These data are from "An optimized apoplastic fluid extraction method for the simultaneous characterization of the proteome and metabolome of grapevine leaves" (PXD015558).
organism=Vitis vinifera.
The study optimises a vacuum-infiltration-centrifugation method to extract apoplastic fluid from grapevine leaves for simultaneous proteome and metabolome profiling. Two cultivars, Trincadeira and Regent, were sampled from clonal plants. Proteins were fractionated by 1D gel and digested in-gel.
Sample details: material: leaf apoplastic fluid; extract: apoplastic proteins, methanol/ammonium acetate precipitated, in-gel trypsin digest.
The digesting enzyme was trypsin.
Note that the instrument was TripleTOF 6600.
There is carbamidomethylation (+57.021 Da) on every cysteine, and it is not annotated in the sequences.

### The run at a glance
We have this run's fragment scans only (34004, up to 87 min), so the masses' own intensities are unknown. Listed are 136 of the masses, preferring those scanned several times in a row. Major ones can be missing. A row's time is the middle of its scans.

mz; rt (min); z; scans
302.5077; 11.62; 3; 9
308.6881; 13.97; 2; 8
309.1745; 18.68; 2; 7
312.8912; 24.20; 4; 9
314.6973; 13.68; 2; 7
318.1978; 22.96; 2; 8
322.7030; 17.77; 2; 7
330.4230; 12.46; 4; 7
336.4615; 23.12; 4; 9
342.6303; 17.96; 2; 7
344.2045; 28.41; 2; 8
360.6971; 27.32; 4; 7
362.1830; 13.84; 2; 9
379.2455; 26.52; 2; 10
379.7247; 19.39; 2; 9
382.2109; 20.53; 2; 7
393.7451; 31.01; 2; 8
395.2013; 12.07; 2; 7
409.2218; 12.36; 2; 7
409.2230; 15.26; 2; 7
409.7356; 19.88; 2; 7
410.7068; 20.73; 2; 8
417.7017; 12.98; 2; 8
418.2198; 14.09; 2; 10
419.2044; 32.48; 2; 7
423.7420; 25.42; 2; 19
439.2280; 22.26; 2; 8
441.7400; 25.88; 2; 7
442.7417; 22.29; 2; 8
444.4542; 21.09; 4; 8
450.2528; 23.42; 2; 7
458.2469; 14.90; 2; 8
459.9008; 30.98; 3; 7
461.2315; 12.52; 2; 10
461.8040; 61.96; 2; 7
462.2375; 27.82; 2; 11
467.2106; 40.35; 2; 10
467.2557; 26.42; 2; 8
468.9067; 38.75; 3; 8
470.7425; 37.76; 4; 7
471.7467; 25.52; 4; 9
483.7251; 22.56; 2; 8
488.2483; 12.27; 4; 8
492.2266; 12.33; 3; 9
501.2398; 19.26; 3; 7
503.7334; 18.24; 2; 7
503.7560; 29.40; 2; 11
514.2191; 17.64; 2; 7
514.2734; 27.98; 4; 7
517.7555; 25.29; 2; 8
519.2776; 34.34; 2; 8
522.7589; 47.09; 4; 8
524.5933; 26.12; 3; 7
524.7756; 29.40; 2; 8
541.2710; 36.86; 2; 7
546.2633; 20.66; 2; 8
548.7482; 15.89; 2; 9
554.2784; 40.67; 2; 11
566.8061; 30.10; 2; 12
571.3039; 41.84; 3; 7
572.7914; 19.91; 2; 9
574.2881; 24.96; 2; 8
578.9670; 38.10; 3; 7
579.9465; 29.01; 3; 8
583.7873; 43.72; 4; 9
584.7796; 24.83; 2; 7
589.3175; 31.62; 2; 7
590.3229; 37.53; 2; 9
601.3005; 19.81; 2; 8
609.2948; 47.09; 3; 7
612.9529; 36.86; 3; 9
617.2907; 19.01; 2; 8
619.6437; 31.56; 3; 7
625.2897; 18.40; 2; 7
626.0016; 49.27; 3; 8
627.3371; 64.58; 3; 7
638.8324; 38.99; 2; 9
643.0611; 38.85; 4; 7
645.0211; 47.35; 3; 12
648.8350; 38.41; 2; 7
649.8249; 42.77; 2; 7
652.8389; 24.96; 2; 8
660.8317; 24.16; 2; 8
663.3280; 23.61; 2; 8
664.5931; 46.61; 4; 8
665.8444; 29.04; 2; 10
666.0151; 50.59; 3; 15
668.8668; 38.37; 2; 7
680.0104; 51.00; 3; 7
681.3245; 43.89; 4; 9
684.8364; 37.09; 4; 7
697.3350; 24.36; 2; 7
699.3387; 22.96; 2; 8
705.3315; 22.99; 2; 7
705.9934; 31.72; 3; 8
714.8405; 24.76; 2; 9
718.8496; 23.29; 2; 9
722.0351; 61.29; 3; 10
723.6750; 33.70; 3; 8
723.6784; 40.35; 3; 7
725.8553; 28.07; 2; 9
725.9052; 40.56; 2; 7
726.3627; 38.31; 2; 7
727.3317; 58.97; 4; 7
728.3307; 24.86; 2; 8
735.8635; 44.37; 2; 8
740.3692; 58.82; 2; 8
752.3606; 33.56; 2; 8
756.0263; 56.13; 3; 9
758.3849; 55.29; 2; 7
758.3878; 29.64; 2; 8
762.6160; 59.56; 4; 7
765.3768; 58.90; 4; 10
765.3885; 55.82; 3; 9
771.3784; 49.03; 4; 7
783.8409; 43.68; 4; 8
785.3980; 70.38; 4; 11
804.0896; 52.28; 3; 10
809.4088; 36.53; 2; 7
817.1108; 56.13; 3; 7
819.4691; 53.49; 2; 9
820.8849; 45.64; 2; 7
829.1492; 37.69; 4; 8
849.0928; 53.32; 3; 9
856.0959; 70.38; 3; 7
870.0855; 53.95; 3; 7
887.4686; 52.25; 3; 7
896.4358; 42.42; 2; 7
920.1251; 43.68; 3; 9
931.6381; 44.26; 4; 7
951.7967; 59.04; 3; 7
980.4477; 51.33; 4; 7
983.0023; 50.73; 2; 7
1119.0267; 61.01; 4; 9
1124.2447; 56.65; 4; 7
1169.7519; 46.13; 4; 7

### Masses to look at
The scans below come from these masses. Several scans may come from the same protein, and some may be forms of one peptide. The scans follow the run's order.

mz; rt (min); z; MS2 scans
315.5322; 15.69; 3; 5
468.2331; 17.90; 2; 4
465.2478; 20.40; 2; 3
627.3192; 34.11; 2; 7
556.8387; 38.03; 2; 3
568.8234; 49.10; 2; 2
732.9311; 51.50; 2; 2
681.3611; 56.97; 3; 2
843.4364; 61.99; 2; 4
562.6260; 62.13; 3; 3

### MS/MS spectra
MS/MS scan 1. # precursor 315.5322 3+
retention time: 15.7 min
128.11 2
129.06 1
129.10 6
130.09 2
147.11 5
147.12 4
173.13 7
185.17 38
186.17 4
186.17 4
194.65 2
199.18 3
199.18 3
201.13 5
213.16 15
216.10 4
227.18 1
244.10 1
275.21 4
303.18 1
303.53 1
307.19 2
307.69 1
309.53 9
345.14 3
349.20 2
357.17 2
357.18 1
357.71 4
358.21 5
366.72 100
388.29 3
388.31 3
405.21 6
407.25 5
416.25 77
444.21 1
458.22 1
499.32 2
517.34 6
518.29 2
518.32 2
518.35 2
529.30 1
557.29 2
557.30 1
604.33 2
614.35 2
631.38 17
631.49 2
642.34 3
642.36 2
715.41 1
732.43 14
Annotation:
y1 +K	147.11
y2 +K	275.21
y3 +L	388.29
y3(2+)	194.65
y4 +E	517.34
y5 +N	631.38
y6 +T	732.43
y6(2+)	366.72
y7(2+) +V	416.25
b2 +IV	213.16
b5 +TNE	557.30
y1-H2O	129.10
y1-NH3	130.09
y4-H2O	499.32
y5-NH3	614.35
y5-H2O(2+)	307.19
y5-NH3(2+)	307.69
y6-NH3	715.41
y6-H2O(2+)	357.71
y6-NH3(2+)	358.21
y7-H2O(2+)	407.25
a2	185.17
a5	529.30
precursor-H2O(3+)	309.53
internal VT-CO	173.13
internal VT	201.13
internal TN	216.10
internal NE	244.10
internal TNE	345.14
internal NEL	357.18
internal VTNE	444.21
internal TNEL	458.22
a2 isotope	186.17
a2 isotope	186.17
y4 isotope	518.35
Proposed sequence: IVTNELKK, probability 99%
Protein: Putative aspartyl protease (VvCHDp000349_0, A0A438FXM4)

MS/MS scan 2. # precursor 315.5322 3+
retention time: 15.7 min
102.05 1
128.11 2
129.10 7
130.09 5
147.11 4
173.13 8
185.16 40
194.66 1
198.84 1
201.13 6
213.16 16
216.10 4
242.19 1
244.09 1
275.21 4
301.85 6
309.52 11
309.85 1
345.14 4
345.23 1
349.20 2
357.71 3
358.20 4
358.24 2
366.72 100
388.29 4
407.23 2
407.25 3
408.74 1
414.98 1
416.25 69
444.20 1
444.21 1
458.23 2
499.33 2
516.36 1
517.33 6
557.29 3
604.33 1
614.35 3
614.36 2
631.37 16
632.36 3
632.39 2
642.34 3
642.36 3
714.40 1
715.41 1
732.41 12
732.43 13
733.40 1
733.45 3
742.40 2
The same precursor as scan 1 and at about the same time. Recurring here: scan 1's y1, y2, y3, y4, y5, y6, y6(2+) and y7(2+).
Annotation:
y1 +K	147.11
y2 +K	275.21
y3 +L	388.29
y4 +E	517.33
y5 +N	631.37
y6 +T	732.43
y6(2+)	366.72
y7(2+) +V	416.25
b2 +IV	213.16
b5 +TNE	557.29
y1-H2O	129.10
y1-NH3	130.09
y4-H2O	499.33
y5-NH3	614.35
y6-H2O	714.40
y6-NH3	715.41
y6-H2O(2+)	357.71
y6-NH3(2+)	358.20
y7-H2O(2+)	407.25
a2	185.16
precursor-H2O(3+)	309.52
precursor-NH3(3+)	309.85
internal VT-CO	173.13
internal VT	201.13
internal TN	216.10
internal LK	242.19
internal NE	244.09
internal TNE	345.14
internal VTNE	444.21
internal TNEL	458.23
imm(E)	102.05
y5 isotope	632.39
Proposed sequence: IVTNELKK, probability 99%
Protein: Putative aspartyl protease (VvCHDp000349_0, A0A438FXM4)

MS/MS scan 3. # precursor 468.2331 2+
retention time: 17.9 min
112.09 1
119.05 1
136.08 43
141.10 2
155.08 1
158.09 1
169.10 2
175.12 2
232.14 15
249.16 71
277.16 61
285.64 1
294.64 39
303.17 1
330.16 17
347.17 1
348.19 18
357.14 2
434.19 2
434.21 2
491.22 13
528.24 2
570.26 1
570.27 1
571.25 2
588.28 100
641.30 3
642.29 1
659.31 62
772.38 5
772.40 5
Annotation:
y1 +R	175.12
y2 +G	232.14
y3 +D	347.17
y5 +GS	491.22
y6 +P	588.28
y6(2+)	294.64
y7 +A	659.31
y7(2+)	330.16
y8 +L	772.40
b2 +YL	277.16
b3 +A	348.19
y1-NH3	158.09
y6-H2O	570.26
y6-NH3	571.25
y6-H2O(2+)	285.64
y7-H2O	641.30
y7-NH3	642.29
a2	249.16
internal AP-CO	141.10
internal PG	155.08
internal AP	169.10
internal PGSD	357.14
imm(R-NH3)	112.09
imm(Y)	136.08
Proposed sequence: YLAPGSDGR, probability 99%
Protein: Putative aspartyl protease (VvCHDp000349_0, A0A438FXM4)

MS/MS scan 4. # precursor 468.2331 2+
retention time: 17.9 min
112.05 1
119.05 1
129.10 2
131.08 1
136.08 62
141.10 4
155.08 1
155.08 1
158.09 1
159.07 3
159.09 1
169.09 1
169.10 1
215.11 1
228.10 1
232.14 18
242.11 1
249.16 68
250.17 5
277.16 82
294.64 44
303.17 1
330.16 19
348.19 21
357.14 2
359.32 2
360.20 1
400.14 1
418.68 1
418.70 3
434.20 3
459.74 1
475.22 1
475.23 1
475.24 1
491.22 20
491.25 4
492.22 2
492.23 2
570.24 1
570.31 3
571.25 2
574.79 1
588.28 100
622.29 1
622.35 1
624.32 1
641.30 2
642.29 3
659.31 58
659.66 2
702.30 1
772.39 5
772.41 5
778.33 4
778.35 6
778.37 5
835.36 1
The same precursor as scan 3 and at about the same time. Recurring here: that scan's b2, b3, y2, y5, y6, y6(2+), y7 and y7(2+).
Annotation:
y2 +GR	232.14
y4 +SD	434.20
y5 +G	491.22
y6 +P	588.28
y6(2+)	294.64
y7 +A	659.31
y7(2+)	330.16
b2 +YL	277.16
b3 +A	348.19
y1-NH3	158.09
y2-NH3	215.11
y6-NH3	571.25
y7-H2O	641.30
a2	249.16
internal AP-CO	141.10
internal PG	155.08
internal AP	169.09
internal PGS	242.11
internal PGSD	357.14
imm(Y)	136.08
y5 isotope	492.23
Proposed sequence: YLAPGSDGR, probability 99%
Protein: Putative aspartyl protease (VvCHDp000349_0, A0A438FXM4)

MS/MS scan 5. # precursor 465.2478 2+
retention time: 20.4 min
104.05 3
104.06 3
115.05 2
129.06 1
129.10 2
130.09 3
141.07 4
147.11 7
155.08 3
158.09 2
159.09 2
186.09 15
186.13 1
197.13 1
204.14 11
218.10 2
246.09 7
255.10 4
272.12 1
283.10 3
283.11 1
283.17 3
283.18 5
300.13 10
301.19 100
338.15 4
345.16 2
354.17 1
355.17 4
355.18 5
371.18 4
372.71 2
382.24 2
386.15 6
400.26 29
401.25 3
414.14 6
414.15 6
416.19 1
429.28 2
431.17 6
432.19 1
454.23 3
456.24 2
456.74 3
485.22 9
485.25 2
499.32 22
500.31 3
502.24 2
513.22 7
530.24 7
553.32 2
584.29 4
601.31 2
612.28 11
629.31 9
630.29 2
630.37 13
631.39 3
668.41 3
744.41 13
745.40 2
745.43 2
Annotation:
y1 +K	147.11
y2 +G	204.14
y3 +P	301.19
y4 +V	400.26
y5 +V	499.32
y6 +M	630.37
y7 +N	744.41
y7(2+)	372.71
b2 +GG	115.05
b3 +A	186.09
b4 +N	300.13
b5 +M	431.17
b6 +V	530.24
b7 +V	629.31
y1-H2O	129.10
y1-NH3	130.09
y3-H2O	283.18
b4-NH3	283.10
b5-NH3	414.15
b6-NH3	513.22
b7-NH3	612.28
a3	158.09
a6	502.24
a7	601.31
precursor-H2O(2+)	456.24
precursor-NH3(2+)	456.74
internal GA	129.06
internal PG	155.08
internal VP	197.13
internal NM-CO	218.10
internal NM	246.09
internal NMV	345.16
y4 isotope	401.25
y7 isotope	745.40
Proposed sequence: GGANMVVPGK, probability 99%
Protein: Putative aspartyl protease (VvCHDp000349_0, A0A438FXM4)

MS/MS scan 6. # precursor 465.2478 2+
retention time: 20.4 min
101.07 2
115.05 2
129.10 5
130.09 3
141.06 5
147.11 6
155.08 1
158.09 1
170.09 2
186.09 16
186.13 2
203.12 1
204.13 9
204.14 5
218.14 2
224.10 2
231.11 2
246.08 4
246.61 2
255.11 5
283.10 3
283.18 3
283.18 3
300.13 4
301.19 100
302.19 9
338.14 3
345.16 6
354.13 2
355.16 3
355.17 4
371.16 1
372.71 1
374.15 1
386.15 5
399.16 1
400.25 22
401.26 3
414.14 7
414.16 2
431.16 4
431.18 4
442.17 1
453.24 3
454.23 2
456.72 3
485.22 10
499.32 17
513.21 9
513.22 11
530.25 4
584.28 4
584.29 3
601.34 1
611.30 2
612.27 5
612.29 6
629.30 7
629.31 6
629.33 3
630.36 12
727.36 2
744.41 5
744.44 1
Same precursor as scan 5 and at about the same time. Shared peaks include scan 5's y1, y2, y3, y4, y5, y6, y7 and y7(2+).
Annotation:
y1 +K	147.11
y2 +G	204.13
y3 +P	301.19
y4 +V	400.25
y5 +V	499.32
y6 +M	630.36
y7 +N	744.41
y7(2+)	372.71
b2 +GG	115.05
b3 +A	186.09
b4 +N	300.13
b5 +M	431.18
b6 +V	530.25
b7 +V	629.31
y1-H2O	129.10
y1-NH3	130.09
y3-H2O	283.18
y7-NH3	727.36
b4-NH3	283.10
b5-NH3	414.14
b6-NH3	513.21
b7-H2O	611.30
b7-NH3	612.27
a3	158.09
precursor-NH3(2+)	456.72
internal PG	155.08
internal MV-CO	203.12
internal MV	231.11
internal NMV	345.16
internal GANM	374.15
y3 isotope	302.19
Proposed sequence: GGANMVVPGK, probability 99%
Protein: Putative aspartyl protease (VvCHDp000349_0, A0A438FXM4)

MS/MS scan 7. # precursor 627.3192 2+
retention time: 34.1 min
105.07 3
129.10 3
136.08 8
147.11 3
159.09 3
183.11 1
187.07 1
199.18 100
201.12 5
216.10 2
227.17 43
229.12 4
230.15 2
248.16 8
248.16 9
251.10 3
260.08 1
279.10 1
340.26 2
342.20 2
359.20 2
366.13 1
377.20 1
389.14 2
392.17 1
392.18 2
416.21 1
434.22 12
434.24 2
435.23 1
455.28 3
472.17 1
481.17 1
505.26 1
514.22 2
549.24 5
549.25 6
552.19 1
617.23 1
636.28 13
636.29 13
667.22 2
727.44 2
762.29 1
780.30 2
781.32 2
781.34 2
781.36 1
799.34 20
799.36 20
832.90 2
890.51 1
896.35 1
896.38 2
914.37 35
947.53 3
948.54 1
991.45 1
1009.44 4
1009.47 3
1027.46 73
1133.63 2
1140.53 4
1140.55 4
Annotation:
y1 +K	147.11
y2 +T	248.16
y3 +E	377.20
y4 +G	434.22
y5 +D	549.25
y6 +S	636.28
y7 +Y	799.34
y8 +D	914.37
y9 +L	1027.46
y9(2+)	514.22
y10 +I	1140.55
b2 +LI	227.17
b3 +L	340.26
b4 +D	455.28
y1-H2O	129.10
y2-H2O	230.15
y3-H2O	359.20
y4-H2O	416.21
y7-H2O	781.34
y8-H2O	896.35
y9-H2O	1009.44
a2	199.18
internal GE	187.07
internal LD-CO	201.12
internal LD	229.12
internal YS	251.10
internal SDG	260.08
internal DY	279.10
internal ILD	342.20
internal DYS	366.13
internal SDGE	389.14
internal LDY	392.18
internal ILDY	505.26
imm(Y)	136.08
y4 isotope	435.23
Proposed sequence: LILDYSDGETK, probability 99%
Protein: Putative aspartyl protease (VvCHDp000349_0, A0A438FXM4)

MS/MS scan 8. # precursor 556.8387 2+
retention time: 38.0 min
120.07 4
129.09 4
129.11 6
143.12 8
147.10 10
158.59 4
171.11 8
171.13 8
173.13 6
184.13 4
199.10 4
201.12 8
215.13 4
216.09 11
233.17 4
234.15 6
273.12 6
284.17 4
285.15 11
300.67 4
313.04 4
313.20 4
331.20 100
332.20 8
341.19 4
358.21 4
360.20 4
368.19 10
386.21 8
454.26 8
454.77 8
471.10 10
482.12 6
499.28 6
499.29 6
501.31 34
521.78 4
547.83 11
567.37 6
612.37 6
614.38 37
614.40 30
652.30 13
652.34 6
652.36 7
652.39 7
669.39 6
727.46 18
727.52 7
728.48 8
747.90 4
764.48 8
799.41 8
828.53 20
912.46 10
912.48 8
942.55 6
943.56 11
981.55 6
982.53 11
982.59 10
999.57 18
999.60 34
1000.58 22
Annotation:
y2 +SK	234.15
y3 +P	331.20
y5 +GI	501.31
y6 +L	614.38
y7 +L	727.46
y8 +T	828.53
y9 +N	942.55
y10 +G	999.60
b2 +IG	171.11
b3 +N	285.15
b4 +T	386.21
b5 +L	499.29
b6 +L	612.37
b7 +G	669.39
y1-H2O	129.11
y3-H2O	313.20
y10-H2O	981.55
y10-NH3	982.53
b4-H2O	368.19
b7-NH3	652.36
b8-H2O	764.48
a2	143.12
a4	358.21
precursor-H2O(2+)	547.83
internal NT	216.09
internal GNT	273.12
y7 isotope	728.48
Proposed sequence: IGNTLLGIPSK, probability 99%
Protein: Putative aspartyl protease (VvCHDp000349_0, A0A438FXM4)

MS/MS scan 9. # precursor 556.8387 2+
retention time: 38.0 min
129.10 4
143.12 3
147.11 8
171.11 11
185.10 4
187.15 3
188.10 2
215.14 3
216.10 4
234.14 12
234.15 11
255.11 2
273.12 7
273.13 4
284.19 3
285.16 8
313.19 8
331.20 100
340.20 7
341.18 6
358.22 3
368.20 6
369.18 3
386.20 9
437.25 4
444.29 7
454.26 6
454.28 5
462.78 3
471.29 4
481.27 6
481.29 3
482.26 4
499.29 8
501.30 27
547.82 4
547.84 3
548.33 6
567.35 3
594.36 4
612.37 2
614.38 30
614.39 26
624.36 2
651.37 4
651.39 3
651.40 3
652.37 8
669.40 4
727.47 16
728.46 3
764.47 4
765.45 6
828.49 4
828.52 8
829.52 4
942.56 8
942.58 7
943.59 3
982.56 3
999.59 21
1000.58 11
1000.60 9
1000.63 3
Same precursor as scan 8 and at about the same time. The peaks in common include that scan's y2, y3, y5, y6, y7, y8, y9 and y10.
Annotation:
y1 +K	147.11
y2 +S	234.14
y3 +P	331.20
y4 +I	444.29
y5 +G	501.30
y6 +L	614.38
y7 +L	727.47
y8 +T	828.52
y9 +N	942.56
y10 +G	999.59
b2 +IG	171.11
b3 +N	285.16
b4 +T	386.20
b5 +L	499.29
b6 +L	612.37
b7 +G	669.40
y1-H2O	129.10
y3-H2O	313.19
y9-H2O(2+)	462.78
y10-NH3	982.56
b4-H2O	368.20
b4-NH3	369.18
b5-H2O	481.27
b5-NH3	482.26
b6-H2O	594.36
b7-H2O	651.39
b7-NH3	652.37
b8-H2O	764.47
b8-NH3	765.45
a2	143.12
a5	471.29
precursor-H2O(2+)	547.84
precursor-NH3(2+)	548.33
internal TL-CO	187.15
internal NT-CO	188.10
internal TL	215.14
internal NT	216.10
internal GNT-H2O	255.11
internal GNT	273.12
internal LLG	284.19
y8 isotope	829.52
y10 isotope	1000.58
y10 isotope	1000.60
Proposed sequence: IGNTLLGIPSK, probability 99%
Protein: Putative aspartyl protease (VvCHDp000349_0, A0A438FXM4)

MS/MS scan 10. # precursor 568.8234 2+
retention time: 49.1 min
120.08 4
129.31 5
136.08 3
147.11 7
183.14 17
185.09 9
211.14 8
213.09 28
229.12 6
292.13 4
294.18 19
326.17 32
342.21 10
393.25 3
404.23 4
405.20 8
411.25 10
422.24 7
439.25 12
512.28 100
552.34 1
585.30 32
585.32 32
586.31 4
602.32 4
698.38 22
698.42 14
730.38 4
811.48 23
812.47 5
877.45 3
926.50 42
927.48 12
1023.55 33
Annotation:
y1 +K	147.11
y2 +F	294.18
y3 +Q	422.24
y4 +Y	585.30
y5 +I	698.38
y6 +L	811.48
y7 +D	926.50
y8 +P	1023.55
y8(2+)	512.28
b2 +IP	211.14
b3 +D	326.17
b4 +L	439.25
b5 +I	552.34
y3-H2O	404.23
a2	183.14
internal PD-CO	185.09
internal PD	213.09
internal DL	229.12
internal YQ	292.13
internal DLI	342.21
internal PDLIY	602.32
internal PDLIYQ	730.38
imm(F)	120.08
y4 isotope	586.31
Proposed sequence: IPDLIYQFK, probability 99%
Protein: Putative aspartyl protease (VvCHDp000349_0, A0A438FXM4)

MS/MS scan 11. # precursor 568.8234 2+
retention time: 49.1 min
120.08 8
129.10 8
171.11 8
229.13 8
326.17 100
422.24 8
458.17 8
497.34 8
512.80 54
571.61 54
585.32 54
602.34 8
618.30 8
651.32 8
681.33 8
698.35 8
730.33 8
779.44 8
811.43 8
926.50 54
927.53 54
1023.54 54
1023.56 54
Same precursor as scan 10 and at about the same time. Recurring here: scan 10's b3, y3, y7 and y8.
Annotation:
y3 +QFK	422.24
y4 +Y	585.32
y7 +DLI	926.50
y8 +P	1023.56
b3 +IPD	326.17
y1-H2O	129.10
imm(F)	120.08
Proposed sequence: IPDLIYQFK, probability 99%
Protein: Putative aspartyl protease (VvCHDp000349_0, A0A438FXM4)

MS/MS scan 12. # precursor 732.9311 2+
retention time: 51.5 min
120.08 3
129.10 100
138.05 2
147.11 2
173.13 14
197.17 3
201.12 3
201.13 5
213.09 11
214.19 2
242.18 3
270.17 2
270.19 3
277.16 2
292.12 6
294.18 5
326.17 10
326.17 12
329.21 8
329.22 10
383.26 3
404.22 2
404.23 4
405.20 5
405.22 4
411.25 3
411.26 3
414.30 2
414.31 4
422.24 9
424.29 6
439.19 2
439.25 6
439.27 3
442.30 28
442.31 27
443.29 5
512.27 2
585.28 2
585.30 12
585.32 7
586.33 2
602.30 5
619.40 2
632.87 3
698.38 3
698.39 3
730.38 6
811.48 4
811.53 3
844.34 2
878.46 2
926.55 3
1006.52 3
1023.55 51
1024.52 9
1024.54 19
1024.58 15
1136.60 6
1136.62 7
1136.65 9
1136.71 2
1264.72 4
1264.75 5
Compared with scan 10, the neutral mass is about 328.22 Da heavier. Shared peaks include scan 10's y1, y2, y3, y4, y5, y6, y8 and y8(2+).
Annotation:
y1 +K	147.11
y2 +F	294.18
y3 +Q	422.24
y4 +Y	585.30
y5 +I	698.39
y6 +L	811.48
y8 +PD	1023.55
y8(2+)	512.27
y9 +I	1136.62
y10 +K	1264.72
y10(2+)	632.87
b2 +SI	201.12
b3 +K	329.22
b4 +I	442.30
b10(2+)	586.33
y1-H2O	129.10
y2-NH3	277.16
y3-H2O	404.23
y3-NH3	405.22
y8-NH3	1006.52
b4-H2O	424.29
a2	173.13
a4	414.31
internal IPD	326.17
internal YQF	439.19
internal IPDL	439.25
internal PDLIYQ	730.38
imm(F)	120.08
Proposed sequence: SIKIPDLIYQFK, probability 99%
Protein: Putative aspartyl protease (VvCHDp000349_0, A0A438FXM4)

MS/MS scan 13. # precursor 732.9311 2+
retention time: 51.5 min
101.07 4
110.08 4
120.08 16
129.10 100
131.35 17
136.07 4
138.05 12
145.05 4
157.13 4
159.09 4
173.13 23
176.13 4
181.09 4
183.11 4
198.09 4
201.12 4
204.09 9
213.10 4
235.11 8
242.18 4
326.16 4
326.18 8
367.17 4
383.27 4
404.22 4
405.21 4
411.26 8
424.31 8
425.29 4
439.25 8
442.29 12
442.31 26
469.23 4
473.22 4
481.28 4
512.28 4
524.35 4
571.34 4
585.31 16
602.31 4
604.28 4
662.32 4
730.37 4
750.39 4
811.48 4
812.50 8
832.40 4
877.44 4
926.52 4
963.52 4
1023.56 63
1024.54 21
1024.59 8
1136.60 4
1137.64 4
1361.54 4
The same precursor as scan 12 and at about the same time. Shared peaks include scan 12's b2, b4, y4, y6, y8, y8(2+) and y9.
Annotation:
y4	585.31
y6 +LI	811.48
y7 +D	926.52
y8 +P	1023.56
y8(2+)	512.28
y9 +I	1136.60
b2 +SI	201.12
b4 +KI	442.31
y1-H2O	129.10
y3-NH3	405.21
b2-H2O	183.11
b4-H2O	424.31
b4-NH3	425.29
a2	173.13
internal IPD	326.18
imm(Q)	101.07
imm(F)	120.08
imm(Y)	136.07
Proposed sequence: SIKIPDLIYQFK, probability 99%
Protein: Putative aspartyl protease (VvCHDp000349_0, A0A438FXM4)

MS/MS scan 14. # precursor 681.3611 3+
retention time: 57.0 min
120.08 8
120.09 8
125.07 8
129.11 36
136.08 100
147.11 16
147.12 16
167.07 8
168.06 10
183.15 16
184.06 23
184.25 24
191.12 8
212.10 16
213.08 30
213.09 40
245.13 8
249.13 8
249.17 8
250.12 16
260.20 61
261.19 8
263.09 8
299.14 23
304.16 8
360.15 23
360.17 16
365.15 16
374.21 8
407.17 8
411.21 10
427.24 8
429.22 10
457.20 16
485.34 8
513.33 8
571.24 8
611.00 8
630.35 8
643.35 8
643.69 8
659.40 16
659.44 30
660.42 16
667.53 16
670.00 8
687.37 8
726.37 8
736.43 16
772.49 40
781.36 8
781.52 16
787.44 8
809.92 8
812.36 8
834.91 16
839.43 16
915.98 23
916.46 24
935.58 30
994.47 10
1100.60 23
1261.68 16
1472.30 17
Annotation:
y1 +K	147.11
y2 +I	260.20
y6	659.40
y7 +L	772.49
y8 +Y	935.58
y10 +YY	1261.68
y12(2+) +PI	736.43
y13(2+) +F	809.92
y15(2+) +PD	915.98
b2 +NP	212.10
b5 +PDF	571.24
b7 +PI	781.36
b4-NH3	407.17
internal PDF	360.15
internal PPDF	457.20
imm(Y)	136.08
Proposed sequence: NPPDFPIYYYLGVKDIK, probability 99%
Protein: Putative aspartyl protease (VvCHDp000349_0, A0A438FXM4)

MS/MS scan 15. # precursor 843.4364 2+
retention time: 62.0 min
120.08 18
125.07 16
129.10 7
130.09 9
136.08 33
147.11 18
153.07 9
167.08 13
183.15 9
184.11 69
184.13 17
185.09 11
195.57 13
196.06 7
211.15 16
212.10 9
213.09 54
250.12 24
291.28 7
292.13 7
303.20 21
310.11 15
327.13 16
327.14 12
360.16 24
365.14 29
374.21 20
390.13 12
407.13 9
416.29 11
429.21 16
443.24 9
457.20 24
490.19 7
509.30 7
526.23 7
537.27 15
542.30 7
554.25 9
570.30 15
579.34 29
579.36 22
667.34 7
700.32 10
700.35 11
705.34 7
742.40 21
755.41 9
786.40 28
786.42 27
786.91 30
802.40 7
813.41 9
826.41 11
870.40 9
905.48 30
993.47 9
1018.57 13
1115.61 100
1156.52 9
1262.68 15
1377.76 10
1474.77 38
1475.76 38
Compared with scan 14, the neutral mass is about 356.20 Da lighter. Shared peaks include that scan's b2 and y1. Shifted by that mass: that scan's y7 to 416.29 (y4 here), y10 to 905.48 (y7 here).
Annotation:
y1 +K	147.11
y3 +GV	303.20
y4 +L	416.29
y5 +Y	579.34
y6 +Y	742.40
y7 +Y	905.48
y8 +I	1018.57
y9 +P	1115.61
y10 +F	1262.68
y12 +PD	1474.77
y13(2+) +P	786.42
b2 +NP	212.10
y1-H2O	129.10
y1-NH3	130.09
b3-NH3	292.13
a2	184.11
internal PI-CO	183.15
internal PD-CO	185.09
internal PI	211.15
internal PD	213.09
internal YY	327.14
internal PDF	360.16
internal PIY	374.21
internal PPDF	457.20
internal YYY	490.19
internal PIYY	537.27
internal PDFPI	570.30
internal PPDFPI	667.34
internal PIYYYL	813.41
imm(F)	120.08
imm(Y)	136.08
y13(2+) isotope	786.91
y12 isotope	1475.76
Proposed sequence: NPPDFPIYYYLGVK, probability 99%
Protein: Putative aspartyl protease (VvCHDp000349_0, A0A438FXM4)

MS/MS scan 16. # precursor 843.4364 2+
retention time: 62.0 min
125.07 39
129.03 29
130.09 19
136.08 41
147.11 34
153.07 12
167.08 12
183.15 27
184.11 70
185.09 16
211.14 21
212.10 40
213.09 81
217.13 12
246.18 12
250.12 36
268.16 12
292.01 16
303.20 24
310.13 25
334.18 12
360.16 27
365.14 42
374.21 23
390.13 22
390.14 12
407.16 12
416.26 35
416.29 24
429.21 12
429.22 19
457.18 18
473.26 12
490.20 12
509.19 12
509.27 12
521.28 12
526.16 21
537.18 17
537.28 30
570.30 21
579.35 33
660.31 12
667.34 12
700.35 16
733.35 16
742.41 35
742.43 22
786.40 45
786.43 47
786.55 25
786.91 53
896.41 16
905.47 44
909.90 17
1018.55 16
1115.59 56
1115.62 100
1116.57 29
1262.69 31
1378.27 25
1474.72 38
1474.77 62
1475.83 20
The same precursor as scan 15 and at about the same time. The peaks in common include scan 15's y5, y6, y7, y8, y9, y10, y12 and y13(2+).
Annotation:
y1 +K	147.11
y2 +V	246.18
y3 +G	303.20
y4 +L	416.29
y5 +Y	579.35
y6 +Y	742.41
y7 +Y	905.47
y8 +I	1018.55
y9 +P	1115.62
y10 +F	1262.69
y12 +PD	1474.77
y13(2+) +P	786.40
b2 +NP	212.10
y1-NH3	130.09
b4-NH3	407.16
a2	184.11
internal PPD	310.13
internal PDF	360.16
internal YYY	490.20
internal FPIY	521.28
internal PPDFPI	667.34
internal PDFPIY	733.35
imm(Y)	136.08
y13(2+) isotope	786.91
Proposed sequence: NPPDFPIYYYLGVK, probability 99%
Protein: Putative aspartyl protease (VvCHDp000349_0, A0A438FXM4)

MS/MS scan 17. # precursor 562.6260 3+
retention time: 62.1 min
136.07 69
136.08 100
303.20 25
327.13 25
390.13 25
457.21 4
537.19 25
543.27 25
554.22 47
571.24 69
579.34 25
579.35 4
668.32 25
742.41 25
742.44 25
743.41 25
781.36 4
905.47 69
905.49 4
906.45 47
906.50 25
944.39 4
The same neutral mass as scan 15, in a different charge state and at about the same time. The peaks in common include scan 15's y3, y5, y6 and y7.
Annotation:
y3 +GVK	303.20
y5 +YL	579.35
y6 +Y	742.41
y7 +Y	905.47
b5	571.24
b6 +P	668.32
b5-NH3	554.22
internal PPDF	457.21
Proposed sequence: NPPDFPIYYYLGVK, probability 90%
Protein: Putative aspartyl protease (VvCHDp000349_0, A0A438FXM4)

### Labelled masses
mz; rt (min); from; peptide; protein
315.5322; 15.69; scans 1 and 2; IVTNELKK; Putative aspartyl protease (A0A438FXM4)
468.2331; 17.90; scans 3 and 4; YLAPGSDGR; Putative aspartyl protease (A0A438FXM4)
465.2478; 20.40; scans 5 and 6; GGANMVVPGK; Putative aspartyl protease (A0A438FXM4)
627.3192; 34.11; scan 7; LILDYSDGETK; Putative aspartyl protease (A0A438FXM4)
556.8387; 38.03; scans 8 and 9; IGNTLLGIPSK; Putative aspartyl protease (A0A438FXM4)
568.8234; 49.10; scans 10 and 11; IPDLIYQFK; Putative aspartyl protease (A0A438FXM4)
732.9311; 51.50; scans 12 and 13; SIKIPDLIYQFK; Putative aspartyl protease (A0A438FXM4)
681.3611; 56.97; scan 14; NPPDFPIYYYLGVKDIK; Putative aspartyl protease (A0A438FXM4)
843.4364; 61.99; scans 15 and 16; NPPDFPIYYYLGVK; Putative aspartyl protease (A0A438FXM4)
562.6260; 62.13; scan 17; NPPDFPIYYYLGVK; Putative aspartyl protease (A0A438FXM4)

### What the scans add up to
- Scans 1, 2, 3, 4, 5, 6, 7, 8, 9, 10, 11, 12, 13, 14, 15, 16 and 17: 9 peptides of Putative aspartyl protease (VvCHDp000349_0, A0A438FXM4). These scans cover residues 173-183, 193-229, 250-257 and 285-306 of its 367 residues.